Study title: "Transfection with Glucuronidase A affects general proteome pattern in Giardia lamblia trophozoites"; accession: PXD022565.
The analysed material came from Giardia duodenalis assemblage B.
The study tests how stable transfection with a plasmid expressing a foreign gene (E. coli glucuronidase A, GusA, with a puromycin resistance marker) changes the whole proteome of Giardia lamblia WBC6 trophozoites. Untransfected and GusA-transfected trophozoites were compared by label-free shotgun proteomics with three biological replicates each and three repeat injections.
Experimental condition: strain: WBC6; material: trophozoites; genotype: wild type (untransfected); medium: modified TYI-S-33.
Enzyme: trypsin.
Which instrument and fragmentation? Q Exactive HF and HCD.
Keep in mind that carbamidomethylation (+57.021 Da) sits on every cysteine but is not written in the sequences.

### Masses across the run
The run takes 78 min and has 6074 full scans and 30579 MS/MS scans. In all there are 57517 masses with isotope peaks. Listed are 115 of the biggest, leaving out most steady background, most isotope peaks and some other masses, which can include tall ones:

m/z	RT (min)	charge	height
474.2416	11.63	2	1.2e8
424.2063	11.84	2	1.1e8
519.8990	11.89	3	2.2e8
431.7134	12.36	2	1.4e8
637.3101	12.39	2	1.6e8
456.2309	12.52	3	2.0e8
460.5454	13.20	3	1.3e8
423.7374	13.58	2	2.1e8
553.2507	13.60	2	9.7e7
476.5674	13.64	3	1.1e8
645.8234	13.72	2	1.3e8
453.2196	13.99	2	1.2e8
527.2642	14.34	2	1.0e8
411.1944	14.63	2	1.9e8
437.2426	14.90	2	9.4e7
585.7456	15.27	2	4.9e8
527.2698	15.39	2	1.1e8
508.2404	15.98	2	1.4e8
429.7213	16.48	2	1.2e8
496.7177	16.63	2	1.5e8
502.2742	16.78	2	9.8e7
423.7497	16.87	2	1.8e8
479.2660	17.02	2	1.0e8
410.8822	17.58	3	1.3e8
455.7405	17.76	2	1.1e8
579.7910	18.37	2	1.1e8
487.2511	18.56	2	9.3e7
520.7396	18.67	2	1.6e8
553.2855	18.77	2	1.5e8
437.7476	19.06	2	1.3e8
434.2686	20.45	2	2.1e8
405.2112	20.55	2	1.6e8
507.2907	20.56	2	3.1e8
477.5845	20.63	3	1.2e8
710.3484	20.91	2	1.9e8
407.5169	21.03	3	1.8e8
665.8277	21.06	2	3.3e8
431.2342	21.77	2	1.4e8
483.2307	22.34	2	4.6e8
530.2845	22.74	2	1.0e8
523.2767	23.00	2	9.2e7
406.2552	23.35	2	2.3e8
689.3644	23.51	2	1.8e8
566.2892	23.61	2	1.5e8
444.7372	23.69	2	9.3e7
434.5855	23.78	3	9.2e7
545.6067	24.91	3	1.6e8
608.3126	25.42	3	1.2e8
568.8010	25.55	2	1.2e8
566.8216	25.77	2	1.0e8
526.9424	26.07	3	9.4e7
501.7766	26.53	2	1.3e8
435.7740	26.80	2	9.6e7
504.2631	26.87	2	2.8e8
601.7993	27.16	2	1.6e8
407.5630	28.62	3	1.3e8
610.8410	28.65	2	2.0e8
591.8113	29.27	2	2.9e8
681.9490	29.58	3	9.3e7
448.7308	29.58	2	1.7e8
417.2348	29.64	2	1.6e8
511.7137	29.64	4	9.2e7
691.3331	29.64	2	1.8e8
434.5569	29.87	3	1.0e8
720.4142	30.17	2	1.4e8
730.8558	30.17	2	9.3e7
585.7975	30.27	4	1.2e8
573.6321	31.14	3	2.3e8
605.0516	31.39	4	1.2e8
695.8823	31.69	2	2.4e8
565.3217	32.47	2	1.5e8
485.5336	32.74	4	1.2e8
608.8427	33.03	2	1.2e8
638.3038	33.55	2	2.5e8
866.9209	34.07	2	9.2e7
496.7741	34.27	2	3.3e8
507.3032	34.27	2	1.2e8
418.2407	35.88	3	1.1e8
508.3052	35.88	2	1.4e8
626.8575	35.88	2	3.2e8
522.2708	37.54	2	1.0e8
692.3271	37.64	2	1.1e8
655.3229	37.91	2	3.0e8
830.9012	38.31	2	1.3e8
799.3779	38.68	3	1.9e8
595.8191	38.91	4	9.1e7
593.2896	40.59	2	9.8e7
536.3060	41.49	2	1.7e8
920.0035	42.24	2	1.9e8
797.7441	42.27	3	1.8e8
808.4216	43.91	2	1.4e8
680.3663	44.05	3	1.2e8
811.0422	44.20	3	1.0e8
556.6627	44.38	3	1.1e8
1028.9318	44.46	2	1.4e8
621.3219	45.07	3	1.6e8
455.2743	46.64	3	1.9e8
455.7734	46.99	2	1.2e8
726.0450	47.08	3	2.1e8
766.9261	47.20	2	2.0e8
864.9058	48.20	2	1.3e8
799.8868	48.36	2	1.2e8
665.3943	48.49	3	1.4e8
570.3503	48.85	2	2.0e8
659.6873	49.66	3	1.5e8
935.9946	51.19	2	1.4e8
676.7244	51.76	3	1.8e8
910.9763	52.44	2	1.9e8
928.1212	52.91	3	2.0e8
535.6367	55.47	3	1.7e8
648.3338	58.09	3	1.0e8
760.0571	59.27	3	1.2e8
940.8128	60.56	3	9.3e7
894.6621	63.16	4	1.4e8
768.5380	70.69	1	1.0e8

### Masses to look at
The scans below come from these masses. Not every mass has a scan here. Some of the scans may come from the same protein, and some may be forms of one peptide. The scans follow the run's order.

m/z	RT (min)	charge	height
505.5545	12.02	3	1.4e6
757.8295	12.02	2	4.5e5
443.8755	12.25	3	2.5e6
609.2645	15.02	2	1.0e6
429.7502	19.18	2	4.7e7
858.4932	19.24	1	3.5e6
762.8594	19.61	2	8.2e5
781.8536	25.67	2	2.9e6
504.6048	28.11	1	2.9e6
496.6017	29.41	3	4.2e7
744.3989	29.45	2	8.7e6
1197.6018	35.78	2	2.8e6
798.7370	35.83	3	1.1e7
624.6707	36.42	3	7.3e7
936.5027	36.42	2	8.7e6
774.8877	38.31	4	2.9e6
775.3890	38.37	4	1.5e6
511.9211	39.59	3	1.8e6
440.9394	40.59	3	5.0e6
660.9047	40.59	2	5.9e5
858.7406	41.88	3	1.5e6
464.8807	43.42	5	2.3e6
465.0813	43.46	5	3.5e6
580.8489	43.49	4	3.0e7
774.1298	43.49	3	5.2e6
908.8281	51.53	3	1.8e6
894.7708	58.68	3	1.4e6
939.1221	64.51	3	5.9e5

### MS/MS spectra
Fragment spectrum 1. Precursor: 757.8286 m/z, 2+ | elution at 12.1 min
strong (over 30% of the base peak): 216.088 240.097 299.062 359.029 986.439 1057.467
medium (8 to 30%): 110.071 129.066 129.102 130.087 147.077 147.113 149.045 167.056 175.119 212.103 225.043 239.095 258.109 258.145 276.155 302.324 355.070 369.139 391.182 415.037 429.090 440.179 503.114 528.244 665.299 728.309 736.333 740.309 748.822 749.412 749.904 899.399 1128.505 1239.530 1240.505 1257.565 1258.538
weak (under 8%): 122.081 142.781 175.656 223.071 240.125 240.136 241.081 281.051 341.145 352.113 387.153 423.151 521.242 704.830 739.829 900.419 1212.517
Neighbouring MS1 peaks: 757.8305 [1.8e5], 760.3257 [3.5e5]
Candidate: EQEAASYAHHDEK
Probability: 0.99
Close rivals: none
Peak labels: 240.10 b2-18, 986.44 y8, 1057.47 y9, 369.14 b3-18, 129.10 y1-18, 440.18 b4-18, 276.16 y2, 665.30 y5, 1128.51 y10, 258.11 b2, 748.82 parent-18(2+), 528.24 y4, 899.40 y7, 147.11 y1, 258.15 y2-18, 1257.57 y11, 736.33 y6, 391.18 y3, 130.09 y1-17, 1239.53 y11-18, 110.07 H immonium, 1240.51 y11-17, 387.15 b3, 241.08 b2-17

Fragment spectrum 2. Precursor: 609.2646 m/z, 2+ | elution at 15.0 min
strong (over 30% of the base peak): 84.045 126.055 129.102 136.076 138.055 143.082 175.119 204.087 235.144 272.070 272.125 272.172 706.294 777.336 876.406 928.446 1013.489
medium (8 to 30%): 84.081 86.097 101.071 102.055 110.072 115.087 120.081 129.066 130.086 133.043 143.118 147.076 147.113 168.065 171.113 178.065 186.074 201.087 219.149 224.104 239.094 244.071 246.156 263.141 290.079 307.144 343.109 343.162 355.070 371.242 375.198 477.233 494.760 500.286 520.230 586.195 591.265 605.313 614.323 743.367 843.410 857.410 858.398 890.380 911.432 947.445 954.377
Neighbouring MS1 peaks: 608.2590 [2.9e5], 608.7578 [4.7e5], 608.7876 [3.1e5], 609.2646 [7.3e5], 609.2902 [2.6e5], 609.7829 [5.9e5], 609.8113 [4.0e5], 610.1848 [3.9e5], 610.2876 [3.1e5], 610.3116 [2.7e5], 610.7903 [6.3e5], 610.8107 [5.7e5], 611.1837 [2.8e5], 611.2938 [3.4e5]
Candidate: ECANENEVPR
Probability: 0.99
Close rivals: none
Peak labels: 272.17 y2, 928.45 y8, 175.12 y1, 272.07 b2-18, 84.05 E-18 immonium, 614.32 y5, 857.41 y7, 743.37 y6, 102.06 a1, 371.24 y3, 133.04 C(cam) immonium, 343.11 b3-18, 290.08 b2, 500.29 y4, 911.43 y8-17, 586.20 b5-18
Probable co-eluting peptide: AAEAVASEDEAR [z=2] - 143.08 b2, 246.16 y2, 272.13 b3, 343.16 b4, 375.20 y3, 777.34 y7, 876.41 y8, 947.45 y9

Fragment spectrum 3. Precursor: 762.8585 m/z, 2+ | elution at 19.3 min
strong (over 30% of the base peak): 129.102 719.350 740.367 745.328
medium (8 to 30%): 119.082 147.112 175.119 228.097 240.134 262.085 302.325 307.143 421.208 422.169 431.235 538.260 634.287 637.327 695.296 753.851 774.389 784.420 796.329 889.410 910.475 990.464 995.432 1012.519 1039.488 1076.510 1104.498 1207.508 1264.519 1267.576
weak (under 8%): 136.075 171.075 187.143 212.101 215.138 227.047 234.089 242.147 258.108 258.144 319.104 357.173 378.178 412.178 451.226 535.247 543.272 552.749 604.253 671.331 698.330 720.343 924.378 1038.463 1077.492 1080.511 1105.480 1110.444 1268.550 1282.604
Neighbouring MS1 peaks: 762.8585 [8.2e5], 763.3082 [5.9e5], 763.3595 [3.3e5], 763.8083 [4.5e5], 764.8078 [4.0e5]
Candidate: EKYNTDHVSFER
Probability: 0.99
Close rivals: none
Peak labels: 175.12 y1, 753.85 parent-18(2+), 774.39 y6, 240.13 b2-18, 538.26 y4, 1104.50 y9, 1267.58 y10, 634.29 y10(2+), 889.41 y7, 421.21 b3, 637.33 y5, 990.46 y8, 136.08 Y immonium, 258.14 b2, 698.33 y11(2+), 535.25 b4, 552.75 y9(2+), 451.23 y3
Probable co-eluting peptide: TCGPDAQTCLDCK [z=2] - 147.11 y1, 262.09 b2, 307.14 y2, 319.10 b3, 422.17 y3, 796.33 y6, 1110.44 y9, 1207.51 y10, 1264.52 y11

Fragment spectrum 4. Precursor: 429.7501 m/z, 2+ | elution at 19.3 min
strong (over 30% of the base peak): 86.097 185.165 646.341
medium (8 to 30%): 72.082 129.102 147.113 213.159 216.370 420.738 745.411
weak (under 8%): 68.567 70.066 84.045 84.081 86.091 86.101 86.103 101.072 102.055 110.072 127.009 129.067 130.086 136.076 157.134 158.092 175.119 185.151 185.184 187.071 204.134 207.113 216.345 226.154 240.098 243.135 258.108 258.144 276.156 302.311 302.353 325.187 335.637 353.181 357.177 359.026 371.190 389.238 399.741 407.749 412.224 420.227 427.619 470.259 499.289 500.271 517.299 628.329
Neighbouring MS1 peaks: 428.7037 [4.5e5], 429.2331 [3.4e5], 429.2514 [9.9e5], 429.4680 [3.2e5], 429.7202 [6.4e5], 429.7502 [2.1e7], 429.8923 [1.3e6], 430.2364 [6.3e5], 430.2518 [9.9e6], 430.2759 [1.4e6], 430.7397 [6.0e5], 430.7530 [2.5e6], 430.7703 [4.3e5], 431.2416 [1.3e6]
Candidate: LVEQLEK
Probability: 0.99
Close rivals: none
Peak labels: 86.10 L/I immonium, 185.17 a2, 646.34 y5, 72.08 V immonium, 213.16 b2, 745.41 y6, 147.11 y1, 129.10 y1-18, 420.74 parent-18(2+), 628.33 y5-18, 389.24 y3, 258.11 internal-EQ, 353.18 internal-EQL-18, 517.30 y4, 84.08 K-17 immonium, 276.16 y2, 258.14 y2-18, 240.10 internal-EQ-18, 371.19 internal-EQL, 357.18 internal-VEQ, 130.09 y1-17, 243.14 internal-LE, 500.27 y4-17, 84.05 E-18 immonium, 102.06 E immonium, 101.07 Q immonium, 499.29 y4-18, 470.26 b4

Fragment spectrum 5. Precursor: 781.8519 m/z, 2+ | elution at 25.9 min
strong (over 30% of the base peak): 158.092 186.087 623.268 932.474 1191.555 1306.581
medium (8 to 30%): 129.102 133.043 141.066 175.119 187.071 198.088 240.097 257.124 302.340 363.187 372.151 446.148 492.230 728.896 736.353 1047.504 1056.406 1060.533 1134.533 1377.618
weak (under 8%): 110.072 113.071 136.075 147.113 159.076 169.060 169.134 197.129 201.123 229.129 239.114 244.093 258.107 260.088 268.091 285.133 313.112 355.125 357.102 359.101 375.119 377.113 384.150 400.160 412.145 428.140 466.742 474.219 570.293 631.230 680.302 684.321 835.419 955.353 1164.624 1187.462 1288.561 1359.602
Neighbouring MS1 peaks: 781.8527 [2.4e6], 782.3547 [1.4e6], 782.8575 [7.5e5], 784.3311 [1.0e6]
Candidate: NAADGSDPVLMESEK
Probability: 0.99
Close rivals: none
Peak labels: 186.09 b2, 932.47 y8, 158.09 a2, 1306.58 y12, 1191.56 y11, 623.27 y5, 257.12 b3, 736.35 y6, 240.10 b3-17, 1377.62 y13, 1047.50 y9, 492.23 y4, 363.19 y3, 129.10 y1-18, 1134.53 y10, 372.15 b4, 187.07 internal-AD, 147.11 y1, 169.06 b2-17, 466.74 y8(2+), 1288.56 y12-18, 239.11 b3-18, 355.13 b4-17, 229.13 a3, 680.30 y13-18(2+), 570.29 internal-PVLME, 835.42 y7, 197.13 internal-PV, 474.22 y4-18, 412.15 b5-17, 258.11 internal-AAD, 631.23 b7, 244.09 internal-ADG, 159.08 internal-AD-28, 260.09 internal-DGS, 1359.60 y13-18, 169.13 internal-PV-28

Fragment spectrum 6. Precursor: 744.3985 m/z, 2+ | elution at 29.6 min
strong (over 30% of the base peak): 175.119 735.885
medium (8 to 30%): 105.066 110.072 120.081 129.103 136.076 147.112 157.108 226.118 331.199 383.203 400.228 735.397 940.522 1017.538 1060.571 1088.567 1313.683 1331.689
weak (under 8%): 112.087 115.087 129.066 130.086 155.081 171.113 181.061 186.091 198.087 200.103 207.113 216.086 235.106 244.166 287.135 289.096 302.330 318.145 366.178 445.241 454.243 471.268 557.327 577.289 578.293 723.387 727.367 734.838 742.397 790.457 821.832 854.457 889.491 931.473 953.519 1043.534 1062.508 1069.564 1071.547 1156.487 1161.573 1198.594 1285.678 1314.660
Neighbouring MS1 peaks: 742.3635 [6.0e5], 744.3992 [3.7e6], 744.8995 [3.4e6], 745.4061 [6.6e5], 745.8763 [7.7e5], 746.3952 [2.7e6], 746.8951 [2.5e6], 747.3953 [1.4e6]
Candidate: RGIVMGQFQAPQR
Probability: 0.99
Close rivals: none
Peak labels: 735.89 parent-17(2+), 175.12 y1, 383.20 y3-17, 1088.57 b10, 1331.69 y12, 1060.57 a10, 226.12 internal-PQ, 157.11 y1-18, 120.08 F immonium, 400.23 y3, 1017.54 b9, 735.40 parent-18(2+), 1313.68 b12, 931.47 y8, 112.09 R-17 immonium, 742.40 b7, 1062.51 y9, 454.24 y4-17, 1314.66 y12-17, 471.27 y4, 1285.68 a12, 1161.57 y10, 1071.55 b10-17, 200.10 internal-QA, 557.33 b5, 445.24 b8(2+), 171.11 internal-GI

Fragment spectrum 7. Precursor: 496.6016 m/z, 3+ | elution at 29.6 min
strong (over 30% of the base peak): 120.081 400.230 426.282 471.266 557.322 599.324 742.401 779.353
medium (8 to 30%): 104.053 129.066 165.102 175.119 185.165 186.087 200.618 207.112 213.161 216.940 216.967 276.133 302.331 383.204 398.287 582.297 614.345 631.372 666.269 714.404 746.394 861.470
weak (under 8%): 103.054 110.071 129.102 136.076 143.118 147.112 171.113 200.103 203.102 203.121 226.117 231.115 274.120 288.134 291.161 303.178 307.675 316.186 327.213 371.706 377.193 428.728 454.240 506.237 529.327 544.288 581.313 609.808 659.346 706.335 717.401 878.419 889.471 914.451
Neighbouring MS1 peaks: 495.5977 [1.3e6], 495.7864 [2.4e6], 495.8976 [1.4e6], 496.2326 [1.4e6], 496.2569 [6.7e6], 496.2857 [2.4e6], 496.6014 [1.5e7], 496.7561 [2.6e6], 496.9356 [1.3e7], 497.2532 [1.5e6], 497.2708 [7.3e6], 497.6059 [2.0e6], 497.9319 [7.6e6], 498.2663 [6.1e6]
Same neutral mass as scan 6, at another charge and at about the same time. Shared peaks include scan 6's b5, b7, y1, y3 and y4.
Candidate: RGIVMGQFQAPQR
Probability: 0.99
Close rivals: none
Peak labels: 120.08 F immonium, 742.40 b7, 471.27 y4, 400.23 y3, 557.32 b5, 599.32 y5, 426.28 b4, 185.17 internal-IV-28, 746.39 y6, 175.12 y1, 714.40 a7, 614.35 b6, 104.05 M immonium, 213.16 internal-IV, 186.09 internal-GQ, 200.62 y3(2+), 582.30 y5-17, 276.13 internal-QF, 383.20 y3-17, 398.29 a4, 861.47 a8, 529.33 a5, 889.47 b8, 226.12 internal-PQ, 327.21 b3, 143.12 internal-GI-28, 454.24 y4-17, 914.45 y8-17, 307.68 b6(2+), 303.18 y2, 231.12 internal-VM, 171.11 internal-GI, 203.12 internal-VM-28, 371.71 b7(2+), 200.10 internal-QA

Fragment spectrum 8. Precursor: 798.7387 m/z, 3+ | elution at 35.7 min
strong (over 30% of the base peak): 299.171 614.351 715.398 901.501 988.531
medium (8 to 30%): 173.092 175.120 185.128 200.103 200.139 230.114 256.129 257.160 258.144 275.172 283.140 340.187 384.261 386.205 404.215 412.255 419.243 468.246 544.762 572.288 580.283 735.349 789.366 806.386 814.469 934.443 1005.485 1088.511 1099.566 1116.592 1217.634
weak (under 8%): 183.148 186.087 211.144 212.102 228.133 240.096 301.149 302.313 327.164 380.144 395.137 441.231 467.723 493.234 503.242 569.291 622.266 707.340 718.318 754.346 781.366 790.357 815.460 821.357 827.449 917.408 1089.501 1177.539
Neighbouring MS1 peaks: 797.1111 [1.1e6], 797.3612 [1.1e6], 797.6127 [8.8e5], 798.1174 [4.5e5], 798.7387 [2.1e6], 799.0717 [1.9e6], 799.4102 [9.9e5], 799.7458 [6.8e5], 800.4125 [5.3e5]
Candidate: IANLCYAQATATQSSVTPIEQK
Probability: 0.99
Close rivals: none
Peak labels: 614.35 y5, 715.40 y6, 988.53 y9, 299.17 b3, 901.50 y8, 814.47 y7, 230.11 internal-TQ, 185.13 b2, 386.21 y3-18, 275.17 y2, 404.22 y3, 1217.63 y11, 789.37 b7-17, 934.44 b8, 1005.49 b9, 258.14 y2-17, 412.26 b4, 1116.59 y10, 1099.57 y10-17, 735.35 b6, 384.26 a4, 572.29 b5, 340.19 internal-PIE, 806.39 b7, 468.25 internal-PIEQ, 1088.51 b10-18, 200.14 internal-NL-28, 173.09 internal-AT, 283.14 internal-QAT-18, 257.16 y2-18, 200.10 internal-AQ, 211.14 internal-PI, 186.09 internal-AN, 228.13 internal-NL, 183.15 internal-PI-28, 718.32 b6-17, 212.10 internal-TQ-18, 1089.50 b10-17, 395.14 internal-CYA, 301.15 internal-QAT

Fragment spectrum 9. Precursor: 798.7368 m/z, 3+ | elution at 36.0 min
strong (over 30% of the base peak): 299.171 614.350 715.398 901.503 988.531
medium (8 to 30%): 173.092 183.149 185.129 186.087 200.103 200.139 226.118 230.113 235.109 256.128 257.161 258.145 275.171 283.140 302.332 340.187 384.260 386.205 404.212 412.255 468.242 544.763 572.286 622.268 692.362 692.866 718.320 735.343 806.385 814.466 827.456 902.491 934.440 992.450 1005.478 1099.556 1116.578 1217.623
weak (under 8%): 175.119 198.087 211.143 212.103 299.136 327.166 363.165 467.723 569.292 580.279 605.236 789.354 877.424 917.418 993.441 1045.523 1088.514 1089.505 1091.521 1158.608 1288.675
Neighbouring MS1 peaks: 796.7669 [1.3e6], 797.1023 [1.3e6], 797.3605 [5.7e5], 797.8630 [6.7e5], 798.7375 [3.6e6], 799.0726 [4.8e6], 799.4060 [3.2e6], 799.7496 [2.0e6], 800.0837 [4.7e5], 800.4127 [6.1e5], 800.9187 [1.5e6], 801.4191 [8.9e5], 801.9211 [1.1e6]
The same precursor as scan 8 and at about the same time. Shared peaks include scan 8's y2, y3, y5, y6, y7, y8, y9 and y10.
Candidate: IANLCYAQATATQSSVTPIEQK
Probability: 0.99
Close rivals: none
Peak labels: 614.35 y5, 988.53 y9, 715.40 y6, 299.17 b3, 901.50 y8, 814.47 y7, 230.11 internal-TQ, 185.13 b2, 275.17 y2, 404.21 y3, 386.21 y3-18, 412.26 b4, 1116.58 y10, 934.44 b8, 1099.56 y10-17, 258.15 y2-17, 173.09 internal-AT, 200.10 internal-AQ, 384.26 a4, 572.29 b5, 468.24 internal-PIEQ, 1005.48 b9, 718.32 b6-17, 257.16 y2-18, 183.15 internal-PI-28, 806.39 b7, 735.34 b6, 340.19 internal-PIE, 186.09 internal-AN, 235.11 internal-YA, 211.14 internal-PI, 917.42 b8-17, 789.35 b7-17, 212.10 internal-TQ-18, 1089.51 b10-17, 1088.51 b10-18, 1288.68 y12, 363.17 internal-YAQ

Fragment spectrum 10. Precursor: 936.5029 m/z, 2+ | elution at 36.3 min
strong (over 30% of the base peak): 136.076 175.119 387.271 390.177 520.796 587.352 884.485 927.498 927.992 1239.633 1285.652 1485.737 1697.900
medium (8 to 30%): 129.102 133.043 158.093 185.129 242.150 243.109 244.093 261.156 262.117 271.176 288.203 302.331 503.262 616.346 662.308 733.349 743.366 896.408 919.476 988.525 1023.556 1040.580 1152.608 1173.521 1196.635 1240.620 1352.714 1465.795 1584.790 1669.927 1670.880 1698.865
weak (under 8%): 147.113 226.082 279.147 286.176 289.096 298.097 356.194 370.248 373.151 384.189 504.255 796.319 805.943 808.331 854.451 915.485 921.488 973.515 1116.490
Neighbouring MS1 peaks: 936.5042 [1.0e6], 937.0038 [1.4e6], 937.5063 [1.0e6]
Candidate: FNQLLSERPAEAEVLR
Probability: 0.99
Close rivals: none
Peak labels: 175.12 y1, 884.49 y8, 587.35 y5, 927.99 parent-17(2+), 387.27 y3, 1239.63 y11-17, 520.80 y9(2+), 1285.65 b11, 1485.74 b13, 927.50 parent-18(2+), 390.18 b3, 1697.90 b15, 1352.71 y12-17, 988.53 b8, 503.26 b4, 271.18 y2-17, 262.12 b2, 1023.56 y9-17, 1584.79 b14, 288.20 y2, 1152.61 y10-17, 242.15 internal-QL, 158.09 y1-17, 243.11 internal-NQ, 1465.80 y13-17, 743.37 b13(2+), 1040.58 y9, 616.35 b5, 805.94 y14(2+), 356.19 internal-NQL, 373.15 b3-17, 854.45 y15-17(2+), 370.25 y3-17

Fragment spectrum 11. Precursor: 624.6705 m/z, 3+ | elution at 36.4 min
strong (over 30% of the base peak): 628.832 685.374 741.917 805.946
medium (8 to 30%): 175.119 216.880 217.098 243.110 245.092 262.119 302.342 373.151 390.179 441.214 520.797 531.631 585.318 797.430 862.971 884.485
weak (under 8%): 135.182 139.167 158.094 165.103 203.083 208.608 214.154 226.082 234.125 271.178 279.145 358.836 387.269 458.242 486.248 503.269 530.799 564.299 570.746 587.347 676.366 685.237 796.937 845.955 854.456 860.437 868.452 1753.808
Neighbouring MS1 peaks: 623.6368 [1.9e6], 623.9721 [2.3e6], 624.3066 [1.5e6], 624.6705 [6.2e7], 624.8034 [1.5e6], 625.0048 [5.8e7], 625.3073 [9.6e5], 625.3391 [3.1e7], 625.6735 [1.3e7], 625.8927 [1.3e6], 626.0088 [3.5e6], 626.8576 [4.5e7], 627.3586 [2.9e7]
Same neutral mass as scan 10, at another charge and at about the same time. The peaks in common include that scan's b3, b4, y1, y3, y5, y8, y9(2+) and y14(2+).
Candidate: FNQLLSERPAEAEVLR
Probability: 0.99
Close rivals: none
Peak labels: 685.37 y12(2+), 805.95 y14(2+), 628.83 y11(2+), 741.92 y13(2+), 862.97 y15(2+), 262.12 b2, 797.43 y14-17(2+), 245.09 b2-17, 390.18 b3, 884.49 y8, 175.12 y1, 373.15 b3-17, 520.80 y9(2+), 243.11 internal-NQ, 585.32 y10(2+), 854.46 y15-17(2+), 387.27 y3, 676.37 y12-18(2+), 587.35 y5, 796.94 y14-18(2+), 234.13 a2, 486.25 b8-17(2+), 158.09 y1-17, 271.18 y2-17, 503.27 b4

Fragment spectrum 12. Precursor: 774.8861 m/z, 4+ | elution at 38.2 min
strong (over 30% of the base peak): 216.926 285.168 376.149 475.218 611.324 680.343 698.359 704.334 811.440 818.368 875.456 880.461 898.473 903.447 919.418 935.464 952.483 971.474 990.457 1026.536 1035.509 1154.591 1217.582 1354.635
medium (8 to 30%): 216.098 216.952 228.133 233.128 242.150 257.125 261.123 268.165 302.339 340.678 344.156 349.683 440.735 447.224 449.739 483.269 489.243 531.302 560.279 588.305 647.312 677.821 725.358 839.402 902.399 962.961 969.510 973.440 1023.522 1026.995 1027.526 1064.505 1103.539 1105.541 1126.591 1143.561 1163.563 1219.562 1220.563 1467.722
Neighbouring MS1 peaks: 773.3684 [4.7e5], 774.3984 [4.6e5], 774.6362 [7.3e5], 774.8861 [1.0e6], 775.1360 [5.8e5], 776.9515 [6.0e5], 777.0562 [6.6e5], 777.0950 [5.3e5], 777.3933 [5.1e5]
Candidate: RQPTQSLSAGQPYDVIHNIATNGSANAER at M+1
Probability: 0.99
Close rivals: none
Peak labels: 971.47 y18(2+), 990.46 y10, 698.36 b6, 1154.59 b11, 811.44 b7, 1354.64 y13, 1217.58 y12, 919.42 y9, 898.47 b8, 475.22 internal-PYDV, 818.37 y8, 680.34 b6-18, 704.33 y7, 611.32 b5, 1026.54 b10, 1035.51 y19(2+), 376.15 internal-PYD, 880.46 b8-18, 285.17 b2, 952.48 b9-17, 1126.59 a11, 340.68 b6-18(2+), 725.36 y14-18(2+), 969.51 b9, 1103.54 y11, 233.13 b4-18(2+), 489.24 y4, 440.74 b8-18(2+), 962.96 y18-17(2+), 344.16 y7-17(2+), 560.28 y5, 1467.72 y14, 449.74 b8(2+), 647.31 y6, 973.44 y10-17, 216.10 internal-QS, 588.31 internal-PYDVI, 257.13 internal-AGQ, 677.82 y13(2+), 228.13 internal-NI, 349.68 b6(2+), 483.27 b4, 261.12 internal-PY, 902.40 y9-17, 1027.00 y19-17(2+)

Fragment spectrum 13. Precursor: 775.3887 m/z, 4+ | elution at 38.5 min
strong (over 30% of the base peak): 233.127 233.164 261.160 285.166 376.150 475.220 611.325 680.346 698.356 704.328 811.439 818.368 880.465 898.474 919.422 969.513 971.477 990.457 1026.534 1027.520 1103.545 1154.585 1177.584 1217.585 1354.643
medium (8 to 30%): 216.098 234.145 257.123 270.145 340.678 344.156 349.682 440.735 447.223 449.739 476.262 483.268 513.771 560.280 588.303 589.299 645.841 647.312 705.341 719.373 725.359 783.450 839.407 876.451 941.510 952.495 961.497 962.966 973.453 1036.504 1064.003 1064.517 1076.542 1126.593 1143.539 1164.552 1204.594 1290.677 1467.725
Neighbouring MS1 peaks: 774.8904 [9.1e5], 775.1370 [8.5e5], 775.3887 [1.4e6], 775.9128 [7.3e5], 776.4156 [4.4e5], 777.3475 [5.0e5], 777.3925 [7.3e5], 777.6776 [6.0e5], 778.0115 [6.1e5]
Candidate: RQPTQSLSAGQPYDVIHNIATNGSANAER at M+3
Probability: 0.99
Close rivals: none
Peak labels: 971.48 y18(2+), 698.36 b6, 990.46 y10, 1354.64 y13, 1154.59 b11, 811.44 b7, 919.42 y9, 1217.59 y12, 898.47 b8, 376.15 internal-PYD, 475.22 internal-PYDV, 680.35 b6-18, 611.33 b5, 704.33 y7, 880.47 b8-18, 818.37 y8, 1026.53 b10, 285.17 b2, 969.51 b9, 1103.55 y11, 1126.59 a11, 560.28 y5, 952.50 b9-17, 962.97 y18-17(2+), 440.74 b8-18(2+), 783.45 a7, 257.12 internal-AGQ, 647.31 y6, 340.68 b6-18(2+), 588.30 internal-PYDVI, 725.36 y14-18(2+), 1467.73 y14, 449.74 b8(2+), 349.68 b6(2+), 941.51 a9, 476.26 b9-18(2+), 1064.00 y20(2+), 216.10 internal-QS, 483.27 b4, 513.77 b10(2+), 344.16 y7-17(2+)

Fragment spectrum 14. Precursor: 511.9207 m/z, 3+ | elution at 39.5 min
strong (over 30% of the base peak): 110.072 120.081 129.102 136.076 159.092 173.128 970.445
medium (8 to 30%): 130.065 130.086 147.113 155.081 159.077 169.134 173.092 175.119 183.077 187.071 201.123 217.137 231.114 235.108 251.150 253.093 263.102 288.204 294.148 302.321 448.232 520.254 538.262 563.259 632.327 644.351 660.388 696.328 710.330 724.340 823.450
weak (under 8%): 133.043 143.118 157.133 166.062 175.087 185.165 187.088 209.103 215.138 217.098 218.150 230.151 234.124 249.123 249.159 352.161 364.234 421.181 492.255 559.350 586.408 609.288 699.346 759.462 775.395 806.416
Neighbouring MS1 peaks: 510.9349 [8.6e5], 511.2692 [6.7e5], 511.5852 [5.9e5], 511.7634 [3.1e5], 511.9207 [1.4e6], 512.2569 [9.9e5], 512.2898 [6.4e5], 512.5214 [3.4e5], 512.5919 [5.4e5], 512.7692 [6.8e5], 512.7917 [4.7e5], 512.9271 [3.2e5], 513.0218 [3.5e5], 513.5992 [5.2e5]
Candidate: EALLHPYFDCIR
Probability: 0.95
Close rivals: none
Peak labels: 120.08 F immonium, 136.08 Y immonium, 110.07 H immonium, 970.45 y7, 175.12 y1, 563.26 y4, 448.23 y3, 288.20 y2, 710.33 y5, 173.09 a2, 183.08 b2-18, 133.04 C(cam) immonium, 364.23 internal-LLH, 806.42 b7-18
Probable co-eluting peptide: HDVSVWLSSIDM[Oxidation]K [z=3] - 147.11 y1, 253.09 b2, 294.15 y2, 352.16 b3, 538.26 b5, 609.29 y5, 724.34 b6

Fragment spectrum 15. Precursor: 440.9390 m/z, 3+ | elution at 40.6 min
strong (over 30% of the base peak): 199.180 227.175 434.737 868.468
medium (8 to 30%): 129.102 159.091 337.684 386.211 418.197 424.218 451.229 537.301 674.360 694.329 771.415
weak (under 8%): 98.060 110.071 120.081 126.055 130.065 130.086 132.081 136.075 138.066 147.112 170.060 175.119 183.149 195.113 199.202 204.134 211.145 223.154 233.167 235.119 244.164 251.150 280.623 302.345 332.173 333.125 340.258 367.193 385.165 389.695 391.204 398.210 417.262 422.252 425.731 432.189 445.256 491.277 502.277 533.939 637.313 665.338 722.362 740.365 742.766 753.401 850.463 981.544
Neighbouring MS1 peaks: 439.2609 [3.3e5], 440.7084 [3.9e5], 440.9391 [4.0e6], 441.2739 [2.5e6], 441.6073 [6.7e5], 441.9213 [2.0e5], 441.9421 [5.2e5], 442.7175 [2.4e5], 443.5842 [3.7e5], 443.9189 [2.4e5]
Candidate: ILIIPPHLGYGK
Probability: 0.99
Close rivals: none
Peak labels: 199.18 a2, 434.74 y8(2+), 227.18 b2, 868.47 y8, 771.42 y7, 386.21 y7(2+), 337.68 y6(2+), 674.36 y6, 424.22 y4, 129.10 y1-18, 537.30 y5, 110.07 H immonium, 147.11 y1, 183.15 internal-IP-28, 235.12 internal-PH, 204.13 y2, 211.15 internal-IP, 195.11 internal-PP, 136.08 Y immonium, 445.26 internal-IPPH, 251.15 internal-HL, 665.34 internal-PPHLGY, 981.54 y9, 130.09 y1-17, 340.26 b3, 502.28 internal-PPHLG, 491.28 y9(2+), 332.17 internal-PPH, 367.19 y3, 223.15 internal-HL-28

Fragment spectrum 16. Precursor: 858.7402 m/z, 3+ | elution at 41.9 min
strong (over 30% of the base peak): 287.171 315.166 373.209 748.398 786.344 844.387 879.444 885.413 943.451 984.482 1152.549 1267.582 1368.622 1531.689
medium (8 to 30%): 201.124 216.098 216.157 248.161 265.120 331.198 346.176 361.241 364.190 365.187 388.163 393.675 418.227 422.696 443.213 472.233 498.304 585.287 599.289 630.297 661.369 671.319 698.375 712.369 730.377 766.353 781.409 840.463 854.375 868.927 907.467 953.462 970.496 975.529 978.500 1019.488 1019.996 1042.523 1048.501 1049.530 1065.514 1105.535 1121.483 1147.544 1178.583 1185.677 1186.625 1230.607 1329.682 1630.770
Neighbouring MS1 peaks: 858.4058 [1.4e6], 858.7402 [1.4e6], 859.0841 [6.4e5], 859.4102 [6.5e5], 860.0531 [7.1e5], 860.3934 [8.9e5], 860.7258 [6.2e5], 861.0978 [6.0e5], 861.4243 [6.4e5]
Candidate: no reliable match

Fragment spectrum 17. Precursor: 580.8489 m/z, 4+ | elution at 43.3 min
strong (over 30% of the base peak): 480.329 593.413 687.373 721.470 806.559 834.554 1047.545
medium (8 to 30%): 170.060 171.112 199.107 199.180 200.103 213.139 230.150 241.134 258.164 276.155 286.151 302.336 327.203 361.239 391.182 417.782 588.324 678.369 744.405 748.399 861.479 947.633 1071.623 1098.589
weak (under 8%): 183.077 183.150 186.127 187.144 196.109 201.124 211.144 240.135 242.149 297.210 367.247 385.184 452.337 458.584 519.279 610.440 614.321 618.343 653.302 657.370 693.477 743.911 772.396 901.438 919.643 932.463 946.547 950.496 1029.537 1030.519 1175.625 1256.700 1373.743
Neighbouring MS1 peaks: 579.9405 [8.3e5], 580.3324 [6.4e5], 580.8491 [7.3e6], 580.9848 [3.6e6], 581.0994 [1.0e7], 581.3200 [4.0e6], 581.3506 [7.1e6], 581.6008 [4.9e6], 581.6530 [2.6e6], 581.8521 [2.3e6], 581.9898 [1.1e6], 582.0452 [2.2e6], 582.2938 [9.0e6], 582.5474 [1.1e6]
Candidate: RPLILQLIPTKPGQFVKDEK
Probability: 0.99
Close rivals: none
Peak labels: 721.47 b6, 834.55 b7, 1047.55 y9, 687.37 y12(2+), 480.33 b4, 593.41 b5, 806.56 a7, 327.20 internal-PTK, 276.16 y2, 230.15 internal-TK, 199.11 internal-PT, 361.24 b6(2+), 171.11 internal-PT-28, 588.32 y10(2+), 678.37 y12-18(2+), 391.18 y3, 947.63 b8, 417.78 b7(2+), 1029.54 y9-18, 519.28 y4, 242.15 internal-LQ, 618.34 y5, 297.21 b5(2+), 657.37 internal-PGQFVK, 211.14 internal-PL, 458.58 y12(3+), 1030.52 y9-17, 919.64 a8, 452.34 a4, 950.50 y8, 743.91 y13(2+), 1373.74 y12, 693.48 a6, 183.15 internal-PL-28, 367.25 b3

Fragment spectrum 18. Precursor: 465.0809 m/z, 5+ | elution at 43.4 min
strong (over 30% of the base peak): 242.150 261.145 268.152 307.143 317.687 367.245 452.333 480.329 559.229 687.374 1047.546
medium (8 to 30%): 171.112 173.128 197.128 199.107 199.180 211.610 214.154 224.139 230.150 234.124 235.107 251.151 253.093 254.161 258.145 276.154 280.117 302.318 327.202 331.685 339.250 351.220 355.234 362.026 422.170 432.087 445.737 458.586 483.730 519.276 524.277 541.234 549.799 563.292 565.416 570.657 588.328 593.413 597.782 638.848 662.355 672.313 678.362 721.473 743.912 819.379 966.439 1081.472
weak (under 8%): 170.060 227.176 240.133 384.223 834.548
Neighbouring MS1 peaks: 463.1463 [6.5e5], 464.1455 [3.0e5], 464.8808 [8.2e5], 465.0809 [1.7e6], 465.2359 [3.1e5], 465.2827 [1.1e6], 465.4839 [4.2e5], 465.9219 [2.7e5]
Candidate: RPLILQLIPTKPGQFVKDEK at M+1
Probability: 0.99
Close rivals: none
Peak labels: 480.33 b4, 367.25 b3, 687.37 y12(2+), 1047.55 y9, 452.33 a4, 242.15 internal-LQ, 458.59 y12(3+), 276.15 y2, 199.18 internal-LI-28, 258.15 y2-18, 355.23 internal-ILQ, 593.41 b5, 327.20 internal-PTK, 524.28 y9(2+), 230.15 internal-TK, 588.33 y10(2+), 199.11 internal-PT, 721.47 b6, 519.28 y4, 214.15 internal-LQ-28, 254.16 b2, 638.85 y11(2+), 678.36 y12-18(2+), 171.11 internal-PT-28, 565.42 a5, 743.91 y13(2+), 339.25 a3, 384.22 internal-TKPG, 834.55 b7, 227.18 internal-LI

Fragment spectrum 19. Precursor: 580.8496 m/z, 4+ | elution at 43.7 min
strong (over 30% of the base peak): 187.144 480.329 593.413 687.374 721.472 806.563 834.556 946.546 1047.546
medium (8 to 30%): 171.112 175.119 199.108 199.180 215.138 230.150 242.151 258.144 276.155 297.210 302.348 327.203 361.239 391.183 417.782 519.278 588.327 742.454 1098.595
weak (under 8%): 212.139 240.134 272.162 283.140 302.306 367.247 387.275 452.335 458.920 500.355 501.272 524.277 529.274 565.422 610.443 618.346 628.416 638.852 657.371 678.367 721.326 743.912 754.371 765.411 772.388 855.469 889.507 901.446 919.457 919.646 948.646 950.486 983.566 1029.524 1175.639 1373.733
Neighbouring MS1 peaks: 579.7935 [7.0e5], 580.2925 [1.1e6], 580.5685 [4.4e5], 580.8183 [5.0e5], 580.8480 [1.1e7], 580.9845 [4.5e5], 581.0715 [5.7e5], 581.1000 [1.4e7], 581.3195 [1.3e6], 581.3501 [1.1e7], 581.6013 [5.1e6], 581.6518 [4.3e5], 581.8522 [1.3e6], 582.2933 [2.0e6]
The same precursor as scan 17 and at about the same time. Recurring here: scan 17's y4, y5, y8, y9, y10(2+), y12, y12(2+) and y13(2+).
Candidate: RPLILQLIPTKPGQFVKDEK
Probability: 0.99
Close rivals: none
Peak labels: 721.47 b6, 834.56 b7, 1047.55 y9, 687.37 y12(2+), 480.33 b4, 593.41 b5, 806.56 a7, 276.16 y2, 327.20 internal-PTK, 230.15 internal-TK, 361.24 b6(2+), 199.11 internal-PT, 258.14 y2-18, 242.15 internal-LQ, 417.78 b7(2+), 171.11 internal-PT-28, 519.28 y4, 588.33 y10(2+), 297.21 b5(2+), 391.18 y3, 175.12 b3-18(2+), 524.28 y9(2+), 657.37 internal-PGQFVK, 743.91 y13(2+), 212.14 internal-TK-18, 367.25 b3, 950.49 y8, 452.34 a4, 1175.64 y10, 765.41 y6, 565.42 a5, 529.27 internal-PGQFV, 628.42 b11-18(2+), 501.27 y4-18, 618.35 y5, 1373.73 y12, 283.14 internal-PGQ, 678.37 y12-18(2+), 638.85 y11(2+)

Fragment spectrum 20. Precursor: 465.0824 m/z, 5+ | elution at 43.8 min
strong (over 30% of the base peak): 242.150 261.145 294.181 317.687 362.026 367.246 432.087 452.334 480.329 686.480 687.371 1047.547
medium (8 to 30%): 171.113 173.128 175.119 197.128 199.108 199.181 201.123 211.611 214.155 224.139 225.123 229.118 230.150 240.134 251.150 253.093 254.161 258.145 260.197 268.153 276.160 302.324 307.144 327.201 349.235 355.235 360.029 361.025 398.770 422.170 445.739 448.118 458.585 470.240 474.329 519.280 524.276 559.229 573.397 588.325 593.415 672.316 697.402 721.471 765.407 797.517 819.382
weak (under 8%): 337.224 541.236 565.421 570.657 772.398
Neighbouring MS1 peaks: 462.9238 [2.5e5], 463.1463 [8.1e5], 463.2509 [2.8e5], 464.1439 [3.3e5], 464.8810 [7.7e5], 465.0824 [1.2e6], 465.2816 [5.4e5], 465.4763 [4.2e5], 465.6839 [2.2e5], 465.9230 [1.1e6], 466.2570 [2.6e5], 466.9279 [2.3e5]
Candidate: RPLILQLIPTKPGQFVKDEK at M+1
Probability: 0.99
Close rivals: none
Peak labels: 480.33 b4, 367.25 b3, 687.37 y12(2+), 1047.55 y9, 452.33 a4, 458.59 y12(3+), 355.24 internal-ILQ, 258.15 y2-18, 593.42 b5, 276.16 y2, 254.16 b2, 327.20 internal-PTK, 474.33 b8(2+), 588.33 y10(2+), 524.28 y9(2+), 519.28 y4, 175.12 b3-18(2+), 765.41 y6, 721.47 b6, 349.24 b3-18, 565.42 a5

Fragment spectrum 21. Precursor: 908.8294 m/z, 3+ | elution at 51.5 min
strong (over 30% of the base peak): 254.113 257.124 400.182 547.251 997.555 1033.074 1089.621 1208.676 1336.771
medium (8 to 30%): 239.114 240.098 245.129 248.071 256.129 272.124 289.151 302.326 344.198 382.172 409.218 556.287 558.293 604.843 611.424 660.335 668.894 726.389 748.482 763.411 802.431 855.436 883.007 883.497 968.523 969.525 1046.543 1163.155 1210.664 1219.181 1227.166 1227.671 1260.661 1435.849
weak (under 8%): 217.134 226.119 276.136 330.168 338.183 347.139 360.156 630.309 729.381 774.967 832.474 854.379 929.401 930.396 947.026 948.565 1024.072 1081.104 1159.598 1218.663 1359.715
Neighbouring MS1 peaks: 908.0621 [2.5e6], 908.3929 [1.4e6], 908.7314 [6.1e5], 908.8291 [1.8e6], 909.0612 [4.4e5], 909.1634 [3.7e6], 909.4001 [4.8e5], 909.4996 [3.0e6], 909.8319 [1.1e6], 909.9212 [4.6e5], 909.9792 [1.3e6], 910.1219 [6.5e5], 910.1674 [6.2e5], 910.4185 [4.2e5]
Candidate: [Acetyl]-TQQFLATQTDLVKPYAEHPLILR
Probability: 0.99
Close rivals: none
Peak labels: 1208.68 y10, 547.25 b4, 254.11 b2-18, 400.18 b3, 1033.07 y18(2+), 1089.62 y19(2+), 997.56 y17(2+), 257.12 internal-QQ, 1336.77 y11, 1163.16 y20(2+), 611.42 y5, 748.48 y6, 272.12 b2, 660.34 b5, 668.89 y11(2+), 1435.85 y12, 604.84 y10(2+), 883.01 y15(2+), 382.17 b3-18, 947.03 y16(2+), 1218.66 y21-17(2+), 948.57 y8, 774.97 y13(2+), 1081.10 y19-17(2+), 832.47 y14(2+), 330.17 internal-TDL, 1024.07 y18-18(2+), 276.14 internal-QF

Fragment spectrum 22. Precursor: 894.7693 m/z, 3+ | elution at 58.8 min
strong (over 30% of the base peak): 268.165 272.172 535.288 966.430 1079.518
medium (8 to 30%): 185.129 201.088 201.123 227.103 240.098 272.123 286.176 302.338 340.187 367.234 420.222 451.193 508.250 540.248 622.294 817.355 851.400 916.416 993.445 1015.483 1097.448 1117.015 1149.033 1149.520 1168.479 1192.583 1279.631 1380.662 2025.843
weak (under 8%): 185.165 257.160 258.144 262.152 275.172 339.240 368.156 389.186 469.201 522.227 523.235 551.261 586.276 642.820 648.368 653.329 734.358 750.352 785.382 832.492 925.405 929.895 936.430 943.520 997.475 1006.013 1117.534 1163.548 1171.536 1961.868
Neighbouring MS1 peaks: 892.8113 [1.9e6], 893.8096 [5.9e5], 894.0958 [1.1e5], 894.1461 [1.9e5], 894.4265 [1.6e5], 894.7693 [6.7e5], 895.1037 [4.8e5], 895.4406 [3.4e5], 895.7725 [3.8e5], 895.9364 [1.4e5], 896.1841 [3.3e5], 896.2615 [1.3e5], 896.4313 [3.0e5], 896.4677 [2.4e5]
Candidate: AEAMQQSAVVSSLTSILDTQAMSASR
Probability: 0.90
Close rivals: none
Peak labels: 1079.52 y10, 268.17 internal-VVS-18, 966.43 y9, 286.18 internal-VVS, 851.40 y8, 916.42 b9, 420.22 y4, 622.29 y6, 1279.63 y12, 1380.66 y13, 1015.48 b10, 272.12 b3, 1192.58 y11, 201.09 b2, 817.36 b8, 750.35 y7, 258.14 internal-SAV, 551.26 y5, 262.15 y2, 997.48 b10-18, 1171.54 b12-18

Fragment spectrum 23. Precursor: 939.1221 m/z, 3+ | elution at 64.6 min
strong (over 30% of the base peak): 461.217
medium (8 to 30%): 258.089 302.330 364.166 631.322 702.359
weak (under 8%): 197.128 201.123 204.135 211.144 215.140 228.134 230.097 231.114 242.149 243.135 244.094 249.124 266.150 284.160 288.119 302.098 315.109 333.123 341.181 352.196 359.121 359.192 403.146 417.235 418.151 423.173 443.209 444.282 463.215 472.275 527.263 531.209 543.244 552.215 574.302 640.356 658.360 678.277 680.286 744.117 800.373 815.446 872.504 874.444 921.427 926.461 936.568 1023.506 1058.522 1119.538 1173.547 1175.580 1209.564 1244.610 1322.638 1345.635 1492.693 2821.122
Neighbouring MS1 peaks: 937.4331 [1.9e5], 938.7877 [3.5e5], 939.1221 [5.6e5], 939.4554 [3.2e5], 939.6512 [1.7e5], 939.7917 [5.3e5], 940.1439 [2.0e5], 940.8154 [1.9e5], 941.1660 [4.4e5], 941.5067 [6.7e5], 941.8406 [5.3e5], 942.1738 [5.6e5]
Candidate: ISTVAWCYVELFTADDQLAGLPCGK at M+1
Probability: 0.99
Close rivals: none
Peak labels: 461.22 y4, 631.32 y6, 702.36 y7, 258.09 internal-PC, 364.17 y3, 204.14 y2, 574.30 y5, 1209.56 b10, 1173.55 y11, 359.19 internal-STVA, 284.16 b3-18, 815.45 y8, 472.28 b5, 1345.64 y13, 211.14 internal-LP, 443.21 y4-18, 201.12 b2, 1244.61 y12, 552.22 internal-CYVE, 444.28 a5, 242.15 internal-QL, 658.36 b6, 1058.52 y10, 230.10 internal-PC-28, 215.14 internal-EL-28, 800.37 b7-18, 1322.64 b11, 359.12 internal-DDQ, 1492.69 y14, 926.46 y9-17, 423.17 internal-CYV, 288.12 internal-TAD, 244.09 internal-DQ, 302.10 internal-ADD, 403.15 internal-TADD, 640.36 b6-18, 243.14 internal-EL, 249.12 internal-FT, 231.11 y4(2+)

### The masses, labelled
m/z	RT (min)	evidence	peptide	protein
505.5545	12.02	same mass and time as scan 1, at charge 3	EQEAASYAHHDEK	-
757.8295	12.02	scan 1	EQEAASYAHHDEK	-
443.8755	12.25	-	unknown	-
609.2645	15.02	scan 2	ECANENEVPR	-
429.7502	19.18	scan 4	LVEQLEK	-
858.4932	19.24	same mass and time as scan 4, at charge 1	LVEQLEK	-
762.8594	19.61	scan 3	EKYNTDHVSFER	-
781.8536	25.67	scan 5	NAADGSDPVLMESEK	-
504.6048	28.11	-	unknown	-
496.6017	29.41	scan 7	RGIVMGQFQAPQR	-
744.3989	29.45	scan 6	RGIVMGQFQAPQR	-
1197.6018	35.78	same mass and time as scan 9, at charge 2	IANLCYAQATATQSSVTPIEQK	-
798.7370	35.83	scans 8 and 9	IANLCYAQATATQSSVTPIEQK	-
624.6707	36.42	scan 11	FNQLLSERPAEAEVLR	-
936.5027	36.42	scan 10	FNQLLSERPAEAEVLR	-
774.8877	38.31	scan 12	RQPTQSLSAGQPYDVIHNIATNGSANAER at M+1	-
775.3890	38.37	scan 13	RQPTQSLSAGQPYDVIHNIATNGSANAER at M+3	-
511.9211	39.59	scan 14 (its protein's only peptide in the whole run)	EALLHPYFDCIR	non-specific serine/threonine protein kinase (A0A132NW77) (rests on one peptide)
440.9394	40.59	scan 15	ILIIPPHLGYGK	-
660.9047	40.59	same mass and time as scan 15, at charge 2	ILIIPPHLGYGK	-
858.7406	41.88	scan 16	unknown	-
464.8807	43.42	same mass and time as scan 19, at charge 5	RPLILQLIPTKPGQFVKDEK	-
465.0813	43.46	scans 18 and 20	RPLILQLIPTKPGQFVKDEK at M+1	-
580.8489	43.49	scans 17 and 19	RPLILQLIPTKPGQFVKDEK	-
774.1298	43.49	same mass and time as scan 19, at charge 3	RPLILQLIPTKPGQFVKDEK	-
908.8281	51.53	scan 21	[Acetyl]-TQQFLATQTDLVKPYAEHPLILR	-
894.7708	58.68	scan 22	AEAMQQSAVVSSLTSILDTQAMSASR	-
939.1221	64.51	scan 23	ISTVAWCYVELFTADDQLAGLPCGK at M+1	-